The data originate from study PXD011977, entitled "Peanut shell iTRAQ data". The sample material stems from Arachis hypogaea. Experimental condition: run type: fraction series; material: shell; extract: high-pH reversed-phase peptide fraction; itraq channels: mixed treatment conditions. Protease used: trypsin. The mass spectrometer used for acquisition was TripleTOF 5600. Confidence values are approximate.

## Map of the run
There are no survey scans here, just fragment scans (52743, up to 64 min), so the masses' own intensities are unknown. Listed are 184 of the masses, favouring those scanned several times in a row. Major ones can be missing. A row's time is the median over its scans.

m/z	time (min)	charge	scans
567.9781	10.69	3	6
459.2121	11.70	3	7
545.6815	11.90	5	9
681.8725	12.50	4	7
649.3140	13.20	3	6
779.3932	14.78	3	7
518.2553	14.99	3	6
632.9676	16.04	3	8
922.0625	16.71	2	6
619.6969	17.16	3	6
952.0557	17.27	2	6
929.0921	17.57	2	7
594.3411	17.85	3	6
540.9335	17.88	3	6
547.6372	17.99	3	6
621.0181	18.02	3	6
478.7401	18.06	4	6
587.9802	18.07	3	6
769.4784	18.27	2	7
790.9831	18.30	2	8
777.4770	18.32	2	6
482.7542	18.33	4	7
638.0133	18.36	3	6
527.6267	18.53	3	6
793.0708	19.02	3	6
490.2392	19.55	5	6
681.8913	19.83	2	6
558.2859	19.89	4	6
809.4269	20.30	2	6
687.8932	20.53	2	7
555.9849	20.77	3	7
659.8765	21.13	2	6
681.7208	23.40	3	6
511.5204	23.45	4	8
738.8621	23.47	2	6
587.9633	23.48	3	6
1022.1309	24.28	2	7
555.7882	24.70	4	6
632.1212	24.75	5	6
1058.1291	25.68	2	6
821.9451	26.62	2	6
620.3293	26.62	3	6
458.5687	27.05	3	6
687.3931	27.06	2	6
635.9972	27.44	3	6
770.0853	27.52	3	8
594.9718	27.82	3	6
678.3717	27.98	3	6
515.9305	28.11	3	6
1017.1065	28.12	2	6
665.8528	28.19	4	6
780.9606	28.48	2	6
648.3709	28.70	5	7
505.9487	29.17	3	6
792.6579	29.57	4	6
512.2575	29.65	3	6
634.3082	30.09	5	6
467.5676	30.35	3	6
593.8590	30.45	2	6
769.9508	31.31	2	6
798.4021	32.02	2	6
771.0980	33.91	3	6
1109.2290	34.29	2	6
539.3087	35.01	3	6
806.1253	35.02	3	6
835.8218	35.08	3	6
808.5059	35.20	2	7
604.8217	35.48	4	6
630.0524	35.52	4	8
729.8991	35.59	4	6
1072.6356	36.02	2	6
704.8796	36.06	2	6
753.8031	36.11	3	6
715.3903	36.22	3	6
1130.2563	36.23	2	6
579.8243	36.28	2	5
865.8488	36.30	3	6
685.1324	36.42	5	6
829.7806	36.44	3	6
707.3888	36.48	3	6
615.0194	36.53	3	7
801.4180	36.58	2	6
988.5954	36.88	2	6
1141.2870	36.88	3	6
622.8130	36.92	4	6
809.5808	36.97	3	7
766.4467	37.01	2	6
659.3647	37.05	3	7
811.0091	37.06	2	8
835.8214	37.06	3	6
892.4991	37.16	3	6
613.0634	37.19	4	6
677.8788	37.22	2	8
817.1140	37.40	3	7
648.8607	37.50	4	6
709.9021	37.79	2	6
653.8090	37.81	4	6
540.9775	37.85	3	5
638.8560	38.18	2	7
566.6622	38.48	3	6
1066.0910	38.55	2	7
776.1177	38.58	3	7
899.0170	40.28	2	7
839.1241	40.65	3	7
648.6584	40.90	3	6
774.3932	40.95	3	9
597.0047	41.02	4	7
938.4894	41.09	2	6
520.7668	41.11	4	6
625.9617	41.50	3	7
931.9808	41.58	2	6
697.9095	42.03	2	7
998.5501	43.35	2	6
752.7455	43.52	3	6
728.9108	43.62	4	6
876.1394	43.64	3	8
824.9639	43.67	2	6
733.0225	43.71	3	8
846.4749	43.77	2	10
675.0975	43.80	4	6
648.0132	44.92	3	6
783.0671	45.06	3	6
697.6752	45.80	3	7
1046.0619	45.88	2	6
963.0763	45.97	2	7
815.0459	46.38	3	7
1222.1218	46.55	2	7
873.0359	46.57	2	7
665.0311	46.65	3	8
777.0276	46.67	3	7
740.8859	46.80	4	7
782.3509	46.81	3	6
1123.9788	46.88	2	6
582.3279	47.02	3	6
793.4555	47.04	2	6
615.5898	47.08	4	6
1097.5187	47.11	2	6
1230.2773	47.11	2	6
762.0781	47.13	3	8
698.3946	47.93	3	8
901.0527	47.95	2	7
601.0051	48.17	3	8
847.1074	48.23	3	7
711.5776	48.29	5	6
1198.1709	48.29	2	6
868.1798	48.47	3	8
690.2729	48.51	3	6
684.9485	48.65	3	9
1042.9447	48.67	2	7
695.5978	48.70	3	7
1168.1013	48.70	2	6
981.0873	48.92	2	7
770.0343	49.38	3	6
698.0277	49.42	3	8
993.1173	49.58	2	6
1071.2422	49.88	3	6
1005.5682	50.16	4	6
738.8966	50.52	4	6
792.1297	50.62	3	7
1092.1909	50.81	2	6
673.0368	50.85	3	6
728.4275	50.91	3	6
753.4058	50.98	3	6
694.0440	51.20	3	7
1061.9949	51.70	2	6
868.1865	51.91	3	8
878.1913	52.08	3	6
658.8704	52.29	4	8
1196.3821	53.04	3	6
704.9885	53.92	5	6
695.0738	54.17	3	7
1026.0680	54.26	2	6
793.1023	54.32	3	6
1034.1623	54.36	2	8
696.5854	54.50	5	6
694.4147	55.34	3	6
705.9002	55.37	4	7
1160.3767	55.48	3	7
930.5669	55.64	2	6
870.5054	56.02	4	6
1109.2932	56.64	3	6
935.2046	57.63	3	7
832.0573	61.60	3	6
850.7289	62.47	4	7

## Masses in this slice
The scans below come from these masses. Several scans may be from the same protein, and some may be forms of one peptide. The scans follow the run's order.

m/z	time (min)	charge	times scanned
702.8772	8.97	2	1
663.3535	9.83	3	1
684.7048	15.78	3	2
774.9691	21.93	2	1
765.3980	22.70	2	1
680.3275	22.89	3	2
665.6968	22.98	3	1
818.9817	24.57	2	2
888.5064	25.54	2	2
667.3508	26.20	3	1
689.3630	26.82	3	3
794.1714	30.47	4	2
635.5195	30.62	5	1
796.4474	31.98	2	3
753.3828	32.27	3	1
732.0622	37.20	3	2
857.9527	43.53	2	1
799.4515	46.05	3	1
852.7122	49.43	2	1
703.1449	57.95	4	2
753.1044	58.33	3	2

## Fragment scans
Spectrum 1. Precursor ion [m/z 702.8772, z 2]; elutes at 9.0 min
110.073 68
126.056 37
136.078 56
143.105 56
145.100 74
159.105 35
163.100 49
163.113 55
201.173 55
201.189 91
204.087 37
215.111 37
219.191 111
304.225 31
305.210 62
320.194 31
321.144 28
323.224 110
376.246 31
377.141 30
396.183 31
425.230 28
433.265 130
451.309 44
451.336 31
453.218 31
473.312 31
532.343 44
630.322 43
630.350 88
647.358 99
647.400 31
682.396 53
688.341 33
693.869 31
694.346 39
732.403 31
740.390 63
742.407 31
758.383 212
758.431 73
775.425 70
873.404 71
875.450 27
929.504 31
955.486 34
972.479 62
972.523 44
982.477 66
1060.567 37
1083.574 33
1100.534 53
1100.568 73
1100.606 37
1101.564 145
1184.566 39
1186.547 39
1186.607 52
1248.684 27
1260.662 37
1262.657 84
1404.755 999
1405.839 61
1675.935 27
Assignments: 630.350 -> y_6, 758.383 -> y_7, 873.404 -> y_8, 972.479 -> y_9, 433.265 -> b_1, 532.343 -> b_2, 647.358 -> b_3, 775.425 -> b_4, 929.504 -> b_6, 215.111 -> y_2-NH3, 693.869 -> prec-H2O++, 1404.755 -> prec, 305.210 -> tag ion
Possible sequences:
  (itraq8)-QVDQPGMIGR - 98%
Protein: D-3-phosphoglycerate dehydrogenase (Ahy_B04g068939, A0A444ZB77)

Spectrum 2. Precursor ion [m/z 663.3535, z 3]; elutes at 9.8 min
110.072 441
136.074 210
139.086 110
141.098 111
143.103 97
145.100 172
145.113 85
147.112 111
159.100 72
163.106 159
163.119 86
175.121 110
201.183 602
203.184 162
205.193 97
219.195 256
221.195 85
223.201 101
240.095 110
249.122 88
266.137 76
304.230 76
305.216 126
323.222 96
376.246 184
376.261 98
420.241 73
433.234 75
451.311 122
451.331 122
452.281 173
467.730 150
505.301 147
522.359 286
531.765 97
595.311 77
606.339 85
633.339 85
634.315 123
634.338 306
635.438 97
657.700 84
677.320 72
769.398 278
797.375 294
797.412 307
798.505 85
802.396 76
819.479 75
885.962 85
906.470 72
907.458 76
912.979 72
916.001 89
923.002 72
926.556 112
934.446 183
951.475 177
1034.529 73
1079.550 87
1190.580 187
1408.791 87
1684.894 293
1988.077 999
Assignments: 451.311 -> y_1, 522.359 -> y_2, 635.438 -> y_3, 798.505 -> y_4, 926.556 -> y_5, 376.246 -> b_1, 505.301 -> b_2, 634.338 -> b_3, 797.412 -> b_4, 934.446 -> b_5, 467.730 -> b_5++, 531.765 -> b_6++, 1190.580 -> b_7, 677.320 -> b_8++, 769.398 -> b_10++, 606.339 -> a_3, 906.470 -> a_5, 1988.077 -> prec, 110.072 -> imm(H), 136.074 -> imm(Y), 305.216 -> tag ion
Possible sequences:
  (itraq8)-AEEYHQQYLAK(itraq8) - 99%
Protein: peptide-methionine (S)-S-oxide reductase (Ahy_A07g031300, A0A444YF45)

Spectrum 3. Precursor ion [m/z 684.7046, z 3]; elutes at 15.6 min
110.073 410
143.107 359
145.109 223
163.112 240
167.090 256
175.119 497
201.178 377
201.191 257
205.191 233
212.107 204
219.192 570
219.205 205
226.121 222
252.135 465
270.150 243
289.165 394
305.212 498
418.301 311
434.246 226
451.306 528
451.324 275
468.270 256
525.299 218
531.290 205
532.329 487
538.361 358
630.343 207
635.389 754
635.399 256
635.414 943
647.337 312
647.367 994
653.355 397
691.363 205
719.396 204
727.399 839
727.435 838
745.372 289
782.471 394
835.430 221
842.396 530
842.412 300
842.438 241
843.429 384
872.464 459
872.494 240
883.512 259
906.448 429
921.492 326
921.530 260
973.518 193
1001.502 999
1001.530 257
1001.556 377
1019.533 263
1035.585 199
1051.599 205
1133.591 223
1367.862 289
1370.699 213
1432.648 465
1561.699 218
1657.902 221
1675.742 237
Assignments: 451.324 -> y_1, 538.361 -> y_2, 635.399 -> y_3, 782.471 -> y_4, 883.512 -> y_5, 1051.599 -> y_7, 418.301 -> b_1, 647.367 -> b_3, 872.464 -> b_5, 1001.530 -> b_6, 630.343 -> b_3-NH3, 727.399 -> b_4-NH3, 305.212 -> tag ion
Possible sequences:
  (itraq8)-LNDPQEPATFPSK(itraq8) - 99%
Protein: Histone chaperone domain-containing protein (Ahy_B06g084592, A0A444YSC6)

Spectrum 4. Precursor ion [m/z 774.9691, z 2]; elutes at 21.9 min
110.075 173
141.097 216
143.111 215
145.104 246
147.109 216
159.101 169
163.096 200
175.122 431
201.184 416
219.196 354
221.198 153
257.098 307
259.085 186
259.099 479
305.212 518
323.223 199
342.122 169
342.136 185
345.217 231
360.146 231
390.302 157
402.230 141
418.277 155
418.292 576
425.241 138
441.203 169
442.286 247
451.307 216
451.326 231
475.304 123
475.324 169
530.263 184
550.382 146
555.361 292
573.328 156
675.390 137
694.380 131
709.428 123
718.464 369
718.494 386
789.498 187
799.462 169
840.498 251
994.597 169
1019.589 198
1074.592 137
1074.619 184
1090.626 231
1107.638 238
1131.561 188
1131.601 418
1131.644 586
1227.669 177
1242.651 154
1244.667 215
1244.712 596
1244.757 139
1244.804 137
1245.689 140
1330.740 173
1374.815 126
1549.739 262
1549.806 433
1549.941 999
Assignments: 175.122 -> y_1, 555.361 -> y_5, 840.498 -> y_8, 1074.592 -> y_10, 1131.644 -> y_11, 418.292 -> b_1, 475.324 -> b_2, 709.428 -> b_4, 1107.638 -> b_8, 1374.815 -> b_11, 390.302 -> a_1, 305.212 -> tag ion
Possible sequences:
  (itraq8)-IGPHGVEIPGLR - 98%
Protein: Protein phosphatase methylesterase 1 (Ahy_A05g024791, A0A445D6P9)

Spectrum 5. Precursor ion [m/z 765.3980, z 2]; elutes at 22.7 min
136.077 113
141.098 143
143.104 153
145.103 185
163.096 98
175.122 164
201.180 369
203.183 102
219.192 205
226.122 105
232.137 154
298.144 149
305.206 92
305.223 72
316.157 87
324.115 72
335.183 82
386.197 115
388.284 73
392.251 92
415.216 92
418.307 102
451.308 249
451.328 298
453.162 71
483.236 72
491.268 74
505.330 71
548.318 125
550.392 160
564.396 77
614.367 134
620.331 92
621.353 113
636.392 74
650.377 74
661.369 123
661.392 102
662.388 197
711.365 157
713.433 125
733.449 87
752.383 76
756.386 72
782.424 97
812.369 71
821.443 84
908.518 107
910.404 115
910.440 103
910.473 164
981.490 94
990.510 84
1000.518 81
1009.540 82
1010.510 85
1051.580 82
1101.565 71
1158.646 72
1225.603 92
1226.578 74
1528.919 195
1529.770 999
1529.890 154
Assignments: 175.122 -> y_1, 910.440 -> y_8, 392.251 -> b_1, 505.330 -> b_2, 733.449 -> b_4, 756.386 -> prec-H2O++
Possible sequences:
  (itraq8)-SLDLSFSEDGR - 80%
  something unlisted - 20%
Protein: TAFII55 protein conserved region domain-containing protein (Ahy_A02g009405, A0A445EGX1), if the peptide is right

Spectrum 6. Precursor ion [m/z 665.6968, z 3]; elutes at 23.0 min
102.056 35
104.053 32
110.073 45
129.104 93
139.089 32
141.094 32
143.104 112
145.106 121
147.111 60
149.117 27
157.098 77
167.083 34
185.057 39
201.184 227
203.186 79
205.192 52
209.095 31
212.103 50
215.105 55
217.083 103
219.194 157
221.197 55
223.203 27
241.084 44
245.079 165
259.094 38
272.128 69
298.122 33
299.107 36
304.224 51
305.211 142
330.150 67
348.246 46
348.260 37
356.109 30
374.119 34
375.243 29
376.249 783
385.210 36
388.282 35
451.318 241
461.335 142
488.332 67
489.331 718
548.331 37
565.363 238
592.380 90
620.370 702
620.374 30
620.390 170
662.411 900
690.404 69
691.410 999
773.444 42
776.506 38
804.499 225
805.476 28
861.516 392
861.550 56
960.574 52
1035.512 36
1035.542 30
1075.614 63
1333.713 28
Assignments: 451.318 -> y_1, 565.363 -> y_2, 662.411 -> y_3, 1035.512 -> y_6, 376.249 -> b_1, 489.331 -> b_2, 620.374 -> b_3, 691.410 -> b_4, 804.499 -> b_5, 861.516 -> b_6, 960.574 -> b_7, 1075.614 -> b_8, 1333.713 -> b_10, 548.331 -> y_2-NH3, 773.444 -> y_4-H2O, 348.260 -> a_1, 461.335 -> a_2, 592.380 -> a_3, 129.104 -> internal-GV-CO, 157.098 -> internal-GV, 212.103 -> internal-PN, 215.105 -> internal-VD, 241.084 -> internal-EE-H2O, 259.094 -> internal-EE, 356.109 -> internal-DEE-H2O, 374.119 -> internal-DEE, 385.210 -> internal-IGVD, 102.056 -> imm(E), 104.053 -> imm(M), 305.211 -> tag ion
Possible sequences:
  (itraq8)-AIMAIGVDEEPNK(itraq8) - 99%
Protein: D-3-phosphoglycerate dehydrogenase (Ahy_B04g068939, A0A444ZB77)

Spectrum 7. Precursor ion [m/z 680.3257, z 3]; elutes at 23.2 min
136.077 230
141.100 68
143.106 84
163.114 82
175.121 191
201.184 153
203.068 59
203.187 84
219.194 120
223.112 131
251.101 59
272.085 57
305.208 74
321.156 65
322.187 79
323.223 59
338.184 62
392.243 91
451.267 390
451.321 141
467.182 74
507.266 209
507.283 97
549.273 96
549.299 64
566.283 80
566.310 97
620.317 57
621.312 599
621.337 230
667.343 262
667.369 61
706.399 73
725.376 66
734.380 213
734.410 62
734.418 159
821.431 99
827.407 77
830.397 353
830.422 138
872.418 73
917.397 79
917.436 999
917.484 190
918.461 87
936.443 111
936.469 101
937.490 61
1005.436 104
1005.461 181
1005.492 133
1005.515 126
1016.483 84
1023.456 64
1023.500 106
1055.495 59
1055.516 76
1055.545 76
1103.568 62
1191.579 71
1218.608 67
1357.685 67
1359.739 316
Assignments: 175.121 -> y_1, 338.184 -> y_2, 451.267 -> y_3, 566.283 -> y_4, 667.343 -> y_5, 830.397 -> y_6, 917.436 -> y_7, 392.243 -> b_1, 507.266 -> b_2, 621.312 -> b_3, 734.410 -> b_4, 821.431 -> b_5, 936.469 -> b_6, 1023.500 -> b_7, 321.156 -> y_2-NH3, 549.273 -> y_4-NH3, 918.461 -> b_6-H2O, 1005.492 -> b_7-H2O, 1191.579 -> b_9-H2O, 706.399 -> a_4, 203.068 -> internal-SD, 251.101 -> internal-SY, 136.077 -> imm(Y)
Possible sequences:
  (itraq8)-SDNLSDSVSYTDIYR - 99%
Protein: 7,8-dihydroneopterin aldolase (Ahy_B04g069182, A0A444ZBX0)

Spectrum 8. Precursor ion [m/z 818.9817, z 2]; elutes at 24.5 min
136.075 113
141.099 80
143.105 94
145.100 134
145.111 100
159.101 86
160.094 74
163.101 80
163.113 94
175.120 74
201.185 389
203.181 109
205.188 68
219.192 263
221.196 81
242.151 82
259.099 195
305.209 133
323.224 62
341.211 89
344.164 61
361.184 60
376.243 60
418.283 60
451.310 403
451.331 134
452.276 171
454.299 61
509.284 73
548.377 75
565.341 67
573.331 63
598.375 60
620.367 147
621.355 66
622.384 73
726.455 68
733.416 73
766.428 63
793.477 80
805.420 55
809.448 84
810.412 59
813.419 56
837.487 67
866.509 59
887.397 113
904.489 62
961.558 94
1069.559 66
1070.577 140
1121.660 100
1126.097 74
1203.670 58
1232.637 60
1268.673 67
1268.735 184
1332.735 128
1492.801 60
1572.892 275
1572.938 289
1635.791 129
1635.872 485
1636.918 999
Assignments: 451.310 -> y_1, 598.375 -> y_2, 726.455 -> y_3, 452.276 -> b_1, 622.384 -> b_3, 1636.918 -> prec, 305.209 -> tag ion
Possible sequences:
  (itraq8)-FGLM(ox)AAQFK(itraq8) - 90%
Protein: non-specific serine/threonine protein kinase (Ahy_B10g104767, A0A444X6G1)

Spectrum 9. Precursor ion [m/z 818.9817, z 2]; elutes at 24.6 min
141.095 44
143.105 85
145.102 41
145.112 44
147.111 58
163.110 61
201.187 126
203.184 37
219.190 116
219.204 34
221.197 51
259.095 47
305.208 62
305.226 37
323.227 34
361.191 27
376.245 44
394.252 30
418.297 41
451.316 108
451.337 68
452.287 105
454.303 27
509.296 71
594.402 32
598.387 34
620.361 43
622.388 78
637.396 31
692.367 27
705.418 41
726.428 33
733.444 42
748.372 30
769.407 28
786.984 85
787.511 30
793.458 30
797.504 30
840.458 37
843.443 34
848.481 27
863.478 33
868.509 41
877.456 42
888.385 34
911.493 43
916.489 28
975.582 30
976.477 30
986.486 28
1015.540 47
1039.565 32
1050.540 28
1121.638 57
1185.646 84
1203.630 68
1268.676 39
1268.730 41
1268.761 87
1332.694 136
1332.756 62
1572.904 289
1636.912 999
Same precursor as scan 8 and at about the same time. Recurring here: that scan's b_1, b_3, y_1 and y_2.
Assignments: 451.316 -> y_1, 598.387 -> y_2, 868.509 -> y_5, 1015.540 -> y_6, 1185.646 -> y_8, 452.287 -> b_1, 509.296 -> b_2, 622.388 -> b_3, 769.407 -> b_4, 840.458 -> b_5, 911.493 -> b_6, 1039.565 -> b_7, 705.418 -> b_4-CH4SO, 594.402 -> a_3
Possible sequences:
  (itraq8)-FGLM(ox)AAQFK(itraq8) - 99%
Protein: non-specific serine/threonine protein kinase (Ahy_B10g104767, A0A444X6G1)

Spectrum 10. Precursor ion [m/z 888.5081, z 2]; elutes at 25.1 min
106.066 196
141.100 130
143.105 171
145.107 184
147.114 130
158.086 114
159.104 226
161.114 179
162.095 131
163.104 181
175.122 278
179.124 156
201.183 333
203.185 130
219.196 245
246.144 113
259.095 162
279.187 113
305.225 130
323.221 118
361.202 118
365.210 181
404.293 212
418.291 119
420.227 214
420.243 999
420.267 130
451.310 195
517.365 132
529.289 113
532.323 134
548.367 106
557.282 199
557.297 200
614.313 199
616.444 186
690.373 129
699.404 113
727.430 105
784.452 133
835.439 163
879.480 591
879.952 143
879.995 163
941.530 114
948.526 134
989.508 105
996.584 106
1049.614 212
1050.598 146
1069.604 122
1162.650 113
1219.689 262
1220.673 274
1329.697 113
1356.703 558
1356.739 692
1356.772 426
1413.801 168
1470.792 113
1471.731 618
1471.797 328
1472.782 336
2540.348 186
Assignments: 175.122 -> y_1, 835.439 -> y_7, 948.526 -> y_8, 1162.650 -> y_10, 1219.689 -> y_11, 1356.739 -> y_12, 420.243 -> b_1, 557.297 -> b_2, 614.313 -> b_3, 941.530 -> b_6, 1069.604 -> b_7, 1470.792 -> b_11-H2O, 1471.731 -> b_11-NH3, 879.480 -> prec-H2O++
Possible sequences:
  (itraq8)-DHGLTLQNFASIR - 99%
Protein: FAD-binding PCMH-type domain-containing protein (Ahy_A02g007784, A0A445EDF0)

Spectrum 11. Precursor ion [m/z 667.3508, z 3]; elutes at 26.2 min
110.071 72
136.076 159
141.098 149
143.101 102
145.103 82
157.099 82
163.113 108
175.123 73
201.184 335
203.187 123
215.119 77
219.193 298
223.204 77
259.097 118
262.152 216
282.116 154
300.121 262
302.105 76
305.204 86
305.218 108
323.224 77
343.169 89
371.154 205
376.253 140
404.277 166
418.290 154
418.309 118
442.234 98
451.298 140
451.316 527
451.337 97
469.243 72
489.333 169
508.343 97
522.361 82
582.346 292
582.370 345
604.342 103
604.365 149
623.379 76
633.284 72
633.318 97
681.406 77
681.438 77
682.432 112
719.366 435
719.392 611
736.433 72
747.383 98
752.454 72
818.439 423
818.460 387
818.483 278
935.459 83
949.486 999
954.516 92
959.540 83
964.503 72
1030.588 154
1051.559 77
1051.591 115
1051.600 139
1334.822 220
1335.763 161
Assignments: 451.316 -> y_1, 582.370 -> y_2, 681.438 -> y_3, 752.454 -> y_4, 954.516 -> y_6, 1051.591 -> y_7, 418.290 -> b_1, 489.333 -> b_2, 604.365 -> b_3, 719.392 -> b_4, 818.460 -> b_5, 949.486 -> b_6, 469.243 -> y_6-NH3++, 300.121 -> internal-PSD, 371.154 -> internal-PSDA
Possible sequences:
  (itraq8)-IADDVMPSDAVMK(itraq8) - 99%
Protein: Serine aminopeptidase S33 domain-containing protein (Ahy_A05g022244, A0A445D078)

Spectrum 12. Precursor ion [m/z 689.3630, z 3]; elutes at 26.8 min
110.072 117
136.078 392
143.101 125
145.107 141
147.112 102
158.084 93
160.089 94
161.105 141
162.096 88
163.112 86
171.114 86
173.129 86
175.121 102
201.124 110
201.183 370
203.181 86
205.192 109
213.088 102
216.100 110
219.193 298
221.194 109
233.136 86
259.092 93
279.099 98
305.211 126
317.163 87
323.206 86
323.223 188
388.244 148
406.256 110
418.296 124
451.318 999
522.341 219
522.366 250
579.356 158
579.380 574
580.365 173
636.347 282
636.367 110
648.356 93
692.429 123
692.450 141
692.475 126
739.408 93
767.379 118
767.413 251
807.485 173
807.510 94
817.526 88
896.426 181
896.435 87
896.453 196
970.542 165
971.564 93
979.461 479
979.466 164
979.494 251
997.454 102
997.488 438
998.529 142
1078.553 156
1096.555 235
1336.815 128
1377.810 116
Assignments: 451.318 -> y_1, 579.380 -> y_3, 692.450 -> y_4, 807.485 -> y_5, 970.542 -> y_6, 406.256 -> b_1, 636.347 -> b_3, 767.379 -> b_4, 896.435 -> b_5, 997.488 -> b_6, 1096.555 -> b_7, 979.466 -> b_6-H2O, 1078.553 -> b_7-H2O, 136.078 -> imm(Y), 305.211 -> tag ion
Possible sequences:
  (itraq8)-TTEMETVYDLGAK(itraq8) - 99%
Protein: RuvB-like helicase (Ahy_B07g088865, A0A444YFM1)

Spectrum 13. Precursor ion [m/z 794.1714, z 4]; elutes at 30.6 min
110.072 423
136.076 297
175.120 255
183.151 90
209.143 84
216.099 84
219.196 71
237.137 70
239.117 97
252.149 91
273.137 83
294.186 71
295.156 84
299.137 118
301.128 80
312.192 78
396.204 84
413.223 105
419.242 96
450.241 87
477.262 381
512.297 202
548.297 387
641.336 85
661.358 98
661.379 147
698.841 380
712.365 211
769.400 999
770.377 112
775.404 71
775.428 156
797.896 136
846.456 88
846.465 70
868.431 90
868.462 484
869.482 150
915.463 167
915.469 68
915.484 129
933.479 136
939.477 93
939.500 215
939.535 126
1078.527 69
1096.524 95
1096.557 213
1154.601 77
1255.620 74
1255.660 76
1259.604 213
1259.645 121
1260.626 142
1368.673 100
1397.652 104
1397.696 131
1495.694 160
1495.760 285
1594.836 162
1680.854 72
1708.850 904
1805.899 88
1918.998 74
Assignments: 175.120 -> y_1, 413.223 -> y_3, 512.297 -> y_4, 641.336 -> y_5, 712.365 -> y_6, 769.400 -> y_7, 868.462 -> y_8, 939.500 -> y_9, 1154.601 -> y_11, 1255.620 -> y_12, 477.262 -> b_2, 548.297 -> b_3, 661.379 -> b_4, 775.428 -> b_5, 846.465 -> b_6, 933.479 -> b_7, 1096.557 -> b_8, 1259.604 -> b_9, 698.841 -> b_10++, 1495.760 -> b_11, 1594.836 -> b_12, 1708.850 -> b_13, 1805.899 -> b_14, 1918.998 -> b_15, 295.156 -> y_2-NH3, 396.204 -> y_3-NH3, 1397.696 -> y_26-H2O++, 915.484 -> b_7-H2O, 1078.527 -> b_8-H2O, 1680.854 -> a_13, 216.099 -> internal-TN, 237.137 -> internal-HV, 301.128 -> internal-YH, 312.192 -> internal-PLT, 110.072 -> imm(H), 136.076 -> imm(Y)
Possible sequences:
  (itraq8)-GDALNASYYHVVNPLTNTAVGAEVTHR - 99%
Protein: Mitochondrial outer membrane protein porin (Ahy_B04g073346, A0A444ZQB7)

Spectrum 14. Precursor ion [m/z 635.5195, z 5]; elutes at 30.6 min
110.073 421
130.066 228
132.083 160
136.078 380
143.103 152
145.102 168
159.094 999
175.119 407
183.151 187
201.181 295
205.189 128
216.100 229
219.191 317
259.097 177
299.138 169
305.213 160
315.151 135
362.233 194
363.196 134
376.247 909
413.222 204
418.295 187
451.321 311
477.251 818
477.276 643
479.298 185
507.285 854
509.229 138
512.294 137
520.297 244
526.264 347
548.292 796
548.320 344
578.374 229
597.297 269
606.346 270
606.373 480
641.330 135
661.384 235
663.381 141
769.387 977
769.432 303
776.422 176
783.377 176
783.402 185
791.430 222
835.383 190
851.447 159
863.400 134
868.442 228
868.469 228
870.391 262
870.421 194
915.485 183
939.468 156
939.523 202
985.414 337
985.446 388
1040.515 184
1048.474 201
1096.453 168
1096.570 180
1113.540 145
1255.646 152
The same neutral mass as scan 13, at another charge and at about the same time. Shared peaks include scan 13's b_8, y_1, y_3, y_4, y_5, y_7, y_8 and y_12.
Assignments: 175.119 -> y_1, 413.222 -> y_3, 512.294 -> y_4, 641.330 -> y_5, 769.387 -> y_7, 868.469 -> y_8, 1255.646 -> y_12, 362.233 -> b_1, 548.292 -> b_3, 661.384 -> b_4, 1096.570 -> b_8, 851.447 -> y_8-NH3, 915.485 -> b_7-H2O, 520.297 -> a_3, 110.073 -> imm(H), 136.078 -> imm(Y), 305.213 -> tag ion
Possible sequences:
  (itraq8)-GDALNASYYHVVNPLTNTAVGAEVTHR - 90%
Protein: Mitochondrial outer membrane protein porin (Ahy_B04g073346, A0A444ZQB7)

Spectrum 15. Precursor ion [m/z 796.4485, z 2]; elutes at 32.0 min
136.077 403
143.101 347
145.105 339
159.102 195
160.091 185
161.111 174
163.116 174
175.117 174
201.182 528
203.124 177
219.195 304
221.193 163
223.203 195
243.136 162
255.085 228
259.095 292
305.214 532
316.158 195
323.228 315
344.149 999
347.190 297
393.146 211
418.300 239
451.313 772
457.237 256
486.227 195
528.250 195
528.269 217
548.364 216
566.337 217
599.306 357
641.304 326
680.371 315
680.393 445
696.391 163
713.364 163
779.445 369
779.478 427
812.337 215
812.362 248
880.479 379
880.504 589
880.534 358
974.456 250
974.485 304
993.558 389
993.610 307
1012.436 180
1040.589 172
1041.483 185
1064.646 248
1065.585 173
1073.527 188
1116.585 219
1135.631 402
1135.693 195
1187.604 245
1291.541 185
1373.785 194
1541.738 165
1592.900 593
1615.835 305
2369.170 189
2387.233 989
Assignments: 451.313 -> y_1, 566.337 -> y_2, 680.393 -> y_3, 779.445 -> y_4, 880.504 -> y_5, 1064.646 -> y_7, 344.149 -> b_3, 457.237 -> b_4, 528.269 -> b_5, 599.306 -> b_6, 305.214 -> tag ion
Possible sequences:
  DDLIAALTVNDK(itraq8) - 99%
Protein: Mitochondrial outer membrane protein porin (Ahy_B04g073346, A0A444ZQB7)

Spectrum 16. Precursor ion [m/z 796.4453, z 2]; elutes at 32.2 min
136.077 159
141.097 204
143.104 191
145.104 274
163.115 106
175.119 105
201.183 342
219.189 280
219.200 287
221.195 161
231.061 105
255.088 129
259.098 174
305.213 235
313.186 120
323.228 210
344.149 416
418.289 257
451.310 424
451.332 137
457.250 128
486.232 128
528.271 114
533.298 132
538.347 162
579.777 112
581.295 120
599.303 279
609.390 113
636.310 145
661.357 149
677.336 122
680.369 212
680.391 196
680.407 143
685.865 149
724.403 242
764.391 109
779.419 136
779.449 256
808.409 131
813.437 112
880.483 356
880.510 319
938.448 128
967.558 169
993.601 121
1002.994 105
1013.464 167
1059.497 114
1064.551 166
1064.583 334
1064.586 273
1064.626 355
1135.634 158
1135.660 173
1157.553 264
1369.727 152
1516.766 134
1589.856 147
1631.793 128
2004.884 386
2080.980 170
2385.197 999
The same precursor as scan 15 and at about the same time. Recurring here: scan 15's b_3, b_5, b_6, y_1, y_3, y_4, y_5 and y_7.
Assignments: 451.310 -> y_1, 680.391 -> y_3, 779.449 -> y_4, 880.510 -> y_5, 993.601 -> y_6, 1064.626 -> y_7, 1135.660 -> y_8, 231.061 -> b_2, 344.149 -> b_3, 528.271 -> b_5, 599.303 -> b_6, 813.437 -> b_8, 581.295 -> b_6-H2O, 305.213 -> tag ion
Possible sequences:
  DDLIAALTVNDK(itraq8) - 99%
Protein: Mitochondrial outer membrane protein porin (Ahy_B04g073346, A0A444ZQB7)

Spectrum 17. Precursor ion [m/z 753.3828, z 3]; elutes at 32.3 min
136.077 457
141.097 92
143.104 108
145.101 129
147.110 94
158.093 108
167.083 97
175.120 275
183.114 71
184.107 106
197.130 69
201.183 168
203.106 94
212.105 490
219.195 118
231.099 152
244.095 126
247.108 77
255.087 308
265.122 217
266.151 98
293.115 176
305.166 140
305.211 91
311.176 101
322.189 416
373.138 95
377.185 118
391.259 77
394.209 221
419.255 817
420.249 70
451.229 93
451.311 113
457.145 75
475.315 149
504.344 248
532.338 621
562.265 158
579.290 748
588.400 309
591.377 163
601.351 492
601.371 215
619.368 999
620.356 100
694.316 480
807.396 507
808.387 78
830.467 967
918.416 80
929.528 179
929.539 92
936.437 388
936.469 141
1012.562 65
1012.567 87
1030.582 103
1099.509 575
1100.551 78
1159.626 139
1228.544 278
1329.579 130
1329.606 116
Assignments: 175.120 -> y_1, 322.189 -> y_2, 451.229 -> y_3, 579.290 -> y_4, 694.316 -> y_5, 807.396 -> y_6, 936.437 -> y_7, 1099.509 -> y_8, 1228.544 -> y_9, 1329.606 -> y_10, 419.255 -> b_1, 532.338 -> b_2, 619.368 -> b_3, 830.467 -> b_5, 929.539 -> b_6, 1030.582 -> b_7, 1159.626 -> b_8, 158.093 -> y_1-NH3, 305.166 -> y_2-NH3, 562.265 -> y_4-NH3, 918.416 -> y_7-H2O, 601.351 -> b_3-H2O, 1012.567 -> b_7-H2O, 391.259 -> a_1, 504.344 -> a_2, 591.377 -> a_3, 184.107 -> internal-PN-CO, 212.105 -> internal-PN, 231.099 -> internal-TE, 244.095 -> internal-DQ, 293.115 -> internal-EY, 373.138 -> internal-DQE, 136.077 -> imm(Y), 305.211 -> tag ion
Possible sequences:
  (itraq8)-NLSPNVTEYEIDQEFR - 99%
Protein: G3BP-like protein (Ahy_A06g027802, A0A445CPT4)

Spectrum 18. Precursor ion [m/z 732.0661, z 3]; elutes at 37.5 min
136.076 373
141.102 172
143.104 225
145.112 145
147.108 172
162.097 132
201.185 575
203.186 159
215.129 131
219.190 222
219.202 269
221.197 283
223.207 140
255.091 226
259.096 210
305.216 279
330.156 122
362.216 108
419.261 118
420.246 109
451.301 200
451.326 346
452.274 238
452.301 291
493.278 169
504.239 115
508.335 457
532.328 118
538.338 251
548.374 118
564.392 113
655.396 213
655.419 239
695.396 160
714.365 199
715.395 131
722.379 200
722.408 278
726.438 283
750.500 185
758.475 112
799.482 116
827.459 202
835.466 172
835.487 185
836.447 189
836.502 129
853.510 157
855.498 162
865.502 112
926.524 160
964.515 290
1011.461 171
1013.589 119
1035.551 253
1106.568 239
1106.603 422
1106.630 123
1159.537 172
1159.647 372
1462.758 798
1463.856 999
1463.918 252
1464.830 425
Assignments: 451.326 -> y_1, 508.335 -> y_2, 655.419 -> y_3, 726.438 -> y_4, 1159.647 -> y_8, 722.408 -> b_5, 835.487 -> b_6, 964.515 -> b_7, 1035.551 -> b_8, 1106.603 -> b_9, 136.076 -> imm(Y), 305.216 -> tag ion
Possible sequences:
  (itraq8)-STTGALEAAYAQAFGK(itraq8) - 99%
Protein: Thiol protease aleurain-like (Ahy_A03g013804, A0A445DW87)

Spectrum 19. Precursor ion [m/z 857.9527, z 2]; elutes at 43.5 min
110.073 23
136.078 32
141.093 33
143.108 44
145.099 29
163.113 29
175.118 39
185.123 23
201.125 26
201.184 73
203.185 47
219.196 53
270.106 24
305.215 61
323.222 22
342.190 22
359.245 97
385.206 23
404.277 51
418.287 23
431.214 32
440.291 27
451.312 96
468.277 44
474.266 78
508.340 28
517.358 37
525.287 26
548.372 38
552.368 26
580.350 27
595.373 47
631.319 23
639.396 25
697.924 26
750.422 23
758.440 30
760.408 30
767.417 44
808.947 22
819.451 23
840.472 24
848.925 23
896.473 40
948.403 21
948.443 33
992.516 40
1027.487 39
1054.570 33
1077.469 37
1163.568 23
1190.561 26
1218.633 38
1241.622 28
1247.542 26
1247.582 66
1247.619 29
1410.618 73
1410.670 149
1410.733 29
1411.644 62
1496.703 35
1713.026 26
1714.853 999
Assignments: 175.118 -> y_1, 359.245 -> y_3, 474.266 -> y_4, 948.443 -> y_8, 1077.469 -> y_9, 1190.561 -> y_10, 1247.582 -> y_11, 468.277 -> b_1, 767.417 -> b_4, 896.473 -> b_5, 1027.487 -> b_6, 1241.622 -> b_8, 848.925 -> prec-H2O++, 1714.853 -> prec, 136.078 -> imm(Y)
Possible sequences:
  (itraq8)-YGLEEMVDDAIR - 99%
Protein: NAD-dependent epimerase/dehydratase domain-containing protein (Ahy_A02g006318, A0A445E9C4)

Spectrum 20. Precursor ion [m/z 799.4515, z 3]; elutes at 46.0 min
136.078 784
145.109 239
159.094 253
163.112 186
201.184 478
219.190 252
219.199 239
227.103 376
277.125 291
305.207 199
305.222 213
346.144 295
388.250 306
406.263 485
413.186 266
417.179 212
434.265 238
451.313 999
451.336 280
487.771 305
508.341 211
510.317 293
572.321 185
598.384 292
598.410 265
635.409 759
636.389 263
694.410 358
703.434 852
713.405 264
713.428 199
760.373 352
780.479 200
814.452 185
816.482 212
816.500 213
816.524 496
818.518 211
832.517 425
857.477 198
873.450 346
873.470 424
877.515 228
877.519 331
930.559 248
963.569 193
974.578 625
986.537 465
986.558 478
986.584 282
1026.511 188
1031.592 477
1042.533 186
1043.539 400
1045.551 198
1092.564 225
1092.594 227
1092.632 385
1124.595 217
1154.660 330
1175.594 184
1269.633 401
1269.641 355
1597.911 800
Assignments: 451.313 -> y_1, 598.384 -> y_2, 713.405 -> y_3, 814.452 -> y_4, 1042.533 -> y_6, 406.263 -> b_1, 703.434 -> b_4, 816.524 -> b_5, 963.569 -> b_6, 1092.632 -> b_7, 1124.595 -> y_7-NH3, 572.321 -> b_3-H2O, 136.078 -> imm(Y)
Possible sequences:
  (itraq8)-TPSLIFEYVNNTDFK(itraq8) - 99%
Protein: non-specific serine/threonine protein kinase (Ahy_B10g104767, A0A444X6G1)

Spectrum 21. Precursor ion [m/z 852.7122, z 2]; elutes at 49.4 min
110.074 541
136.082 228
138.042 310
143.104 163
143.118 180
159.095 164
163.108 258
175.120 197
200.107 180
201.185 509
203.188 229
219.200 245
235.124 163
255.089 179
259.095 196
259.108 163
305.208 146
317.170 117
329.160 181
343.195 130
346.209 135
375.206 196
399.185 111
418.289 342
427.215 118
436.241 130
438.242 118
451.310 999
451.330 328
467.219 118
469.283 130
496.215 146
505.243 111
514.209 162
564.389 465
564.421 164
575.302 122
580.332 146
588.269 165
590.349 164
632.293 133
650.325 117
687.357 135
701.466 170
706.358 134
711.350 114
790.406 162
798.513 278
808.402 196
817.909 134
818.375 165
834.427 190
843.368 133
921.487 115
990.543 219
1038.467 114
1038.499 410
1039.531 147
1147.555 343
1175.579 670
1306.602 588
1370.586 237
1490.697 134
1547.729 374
Assignments: -
Possible sequences: none found

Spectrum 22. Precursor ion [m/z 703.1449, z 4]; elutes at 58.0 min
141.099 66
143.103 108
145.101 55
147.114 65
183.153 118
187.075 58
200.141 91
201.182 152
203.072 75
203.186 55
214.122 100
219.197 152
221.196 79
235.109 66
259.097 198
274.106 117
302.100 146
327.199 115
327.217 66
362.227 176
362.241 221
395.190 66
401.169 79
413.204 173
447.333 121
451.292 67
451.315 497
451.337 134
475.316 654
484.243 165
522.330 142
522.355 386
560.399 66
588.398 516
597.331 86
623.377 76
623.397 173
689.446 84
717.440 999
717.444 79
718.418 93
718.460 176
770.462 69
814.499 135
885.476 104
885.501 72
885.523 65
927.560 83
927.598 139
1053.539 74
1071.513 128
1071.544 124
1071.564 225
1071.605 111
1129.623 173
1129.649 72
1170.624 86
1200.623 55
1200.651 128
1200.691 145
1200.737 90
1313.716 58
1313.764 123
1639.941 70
Assignments: 451.315 -> y_1, 522.355 -> y_2, 623.397 -> y_3, 770.462 -> y_4, 885.501 -> y_5, 1071.564 -> y_7, 1170.624 -> y_8, 362.241 -> b_1, 475.316 -> b_2, 588.398 -> b_3, 717.444 -> b_4, 814.499 -> b_5, 927.598 -> b_6, 1129.649 -> b_8, 1200.691 -> b_9, 1313.764 -> b_10, 1639.941 -> b_13, 1053.539 -> y_7-H2O, 560.399 -> a_3, 689.446 -> a_4, 274.106 -> internal-SDA, 302.100 -> internal-N(deam)AD, 401.169 -> internal-VN(deam)AD, 413.204 -> internal-PISD, 484.243 -> internal-PISDA
Possible sequences:
  (itraq8)-GIIEPISDAIVNLVN(deam)ADFTAK(itraq8) - 95%
Protein: D-3-phosphoglycerate dehydrogenase (Ahy_B04g068939, A0A444ZB77)

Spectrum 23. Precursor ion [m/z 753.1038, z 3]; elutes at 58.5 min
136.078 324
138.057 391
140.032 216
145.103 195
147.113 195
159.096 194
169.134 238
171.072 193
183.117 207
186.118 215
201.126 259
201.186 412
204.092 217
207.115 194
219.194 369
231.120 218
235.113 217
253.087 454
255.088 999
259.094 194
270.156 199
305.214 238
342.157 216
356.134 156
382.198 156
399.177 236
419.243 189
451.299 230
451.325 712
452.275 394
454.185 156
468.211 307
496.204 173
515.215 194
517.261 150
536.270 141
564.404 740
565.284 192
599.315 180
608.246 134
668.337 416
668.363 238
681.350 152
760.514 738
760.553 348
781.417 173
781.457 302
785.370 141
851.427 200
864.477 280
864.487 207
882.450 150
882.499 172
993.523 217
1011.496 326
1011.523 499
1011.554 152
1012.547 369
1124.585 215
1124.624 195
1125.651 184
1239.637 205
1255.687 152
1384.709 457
Assignments: 451.325 -> y_1, 564.404 -> y_2, 760.514 -> y_4, 452.275 -> b_1, 668.363 -> b_3, 781.457 -> b_4, 882.499 -> b_5, 1011.523 -> b_6, 1124.624 -> b_7, 1255.687 -> b_8, 1384.709 -> b_9, 864.477 -> b_5-H2O, 993.523 -> b_6-H2O, 305.214 -> tag ion
Possible sequences:
  (itraq8)-FSELTEIMEIPVLK(itraq8) - 99%
Protein: 50S ribosomal protein L31 (Ahy_B06g086148, A0A444YWY3)

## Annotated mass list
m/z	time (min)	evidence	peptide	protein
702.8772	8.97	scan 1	(itraq8)-QVDQPGMIGR	D-3-phosphoglycerate dehydrogenase (A0A444ZB77)
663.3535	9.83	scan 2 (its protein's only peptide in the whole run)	(itraq8)-AEEYHQQYLAK(itraq8)	peptide-methionine (S)-S-oxide reductase (A0A444YF45) (rests on one peptide)
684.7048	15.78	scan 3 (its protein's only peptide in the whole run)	(itraq8)-LNDPQEPATFPSK(itraq8)	Histone chaperone domain-containing protein (A0A444YSC6) (rests on one peptide)
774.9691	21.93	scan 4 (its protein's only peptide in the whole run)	(itraq8)-IGPHGVEIPGLR	Protein phosphatase methylesterase 1 (A0A445D6P9) (rests on one peptide)
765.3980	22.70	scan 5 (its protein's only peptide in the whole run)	(itraq8)-SLDLSFSEDGR (uncertain)	TAFII55 protein conserved region domain-containing protein (A0A445EGX1), if the peptide is right (rests on one peptide)
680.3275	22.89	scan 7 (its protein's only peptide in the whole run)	(itraq8)-SDNLSDSVSYTDIYR	7,8-dihydroneopterin aldolase (A0A444ZBX0) (rests on one peptide)
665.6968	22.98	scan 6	(itraq8)-AIMAIGVDEEPNK(itraq8)	D-3-phosphoglycerate dehydrogenase (A0A444ZB77)
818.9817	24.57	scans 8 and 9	(itraq8)-FGLM(ox)AAQFK(itraq8)	non-specific serine/threonine protein kinase (A0A444X6G1)
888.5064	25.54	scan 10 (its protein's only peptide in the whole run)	(itraq8)-DHGLTLQNFASIR	FAD-binding PCMH-type domain-containing protein (A0A445EDF0) (rests on one peptide)
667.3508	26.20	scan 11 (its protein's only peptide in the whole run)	(itraq8)-IADDVMPSDAVMK(itraq8)	Serine aminopeptidase S33 domain-containing protein (A0A445D078) (rests on one peptide)
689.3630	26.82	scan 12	(itraq8)-TTEMETVYDLGAK(itraq8)	RuvB-like helicase (A0A444YFM1)
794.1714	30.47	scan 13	(itraq8)-GDALNASYYHVVNPLTNTAVGAEVTHR	Mitochondrial outer membrane protein porin (A0A444ZQB7)
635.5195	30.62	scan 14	(itraq8)-GDALNASYYHVVNPLTNTAVGAEVTHR	Mitochondrial outer membrane protein porin (A0A444ZQB7)
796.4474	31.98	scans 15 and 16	DDLIAALTVNDK(itraq8)	Mitochondrial outer membrane protein porin (A0A444ZQB7)
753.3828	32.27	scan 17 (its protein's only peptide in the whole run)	(itraq8)-NLSPNVTEYEIDQEFR	G3BP-like protein (A0A445CPT4) (rests on one peptide)
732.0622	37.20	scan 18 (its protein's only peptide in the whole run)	(itraq8)-STTGALEAAYAQAFGK(itraq8)	Thiol protease aleurain-like (A0A445DW87) (rests on one peptide)
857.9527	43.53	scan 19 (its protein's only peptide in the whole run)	(itraq8)-YGLEEMVDDAIR	NAD-dependent epimerase/dehydratase domain-containing protein (A0A445E9C4) (rests on one peptide)
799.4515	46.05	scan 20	(itraq8)-TPSLIFEYVNNTDFK(itraq8)	non-specific serine/threonine protein kinase (A0A444X6G1)
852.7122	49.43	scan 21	unlabelled	-
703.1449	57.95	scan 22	(itraq8)-GIIEPISDAIVNLVN(deam)ADFTAK(itraq8)	D-3-phosphoglycerate dehydrogenase (A0A444ZB77)
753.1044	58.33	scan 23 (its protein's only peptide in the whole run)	(itraq8)-FSELTEIMEIPVLK(itraq8)	50S ribosomal protein L31 (A0A444YWY3) (rests on one peptide)

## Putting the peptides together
- Scans 1, 6 and 22: 3 peptides of D-3-phosphoglycerate dehydrogenase (Ahy_B04g068939, A0A444ZB77). These scans cover residues 463-483, 562-571 and 597-609 of its 629 residues.
- Scans 8, 9 and 20: 2 peptides of non-specific serine/threonine protein kinase (Ahy_B10g104767, A0A444X6G1). These scans cover residues 114-128 and 337-345 of its 382 residues.
- Scans 13, 14, 15 and 16: 2 peptides of Mitochondrial outer membrane protein porin (Ahy_B04g073346, A0A444ZQB7). These scans cover residues 167-205 of its 366 residues.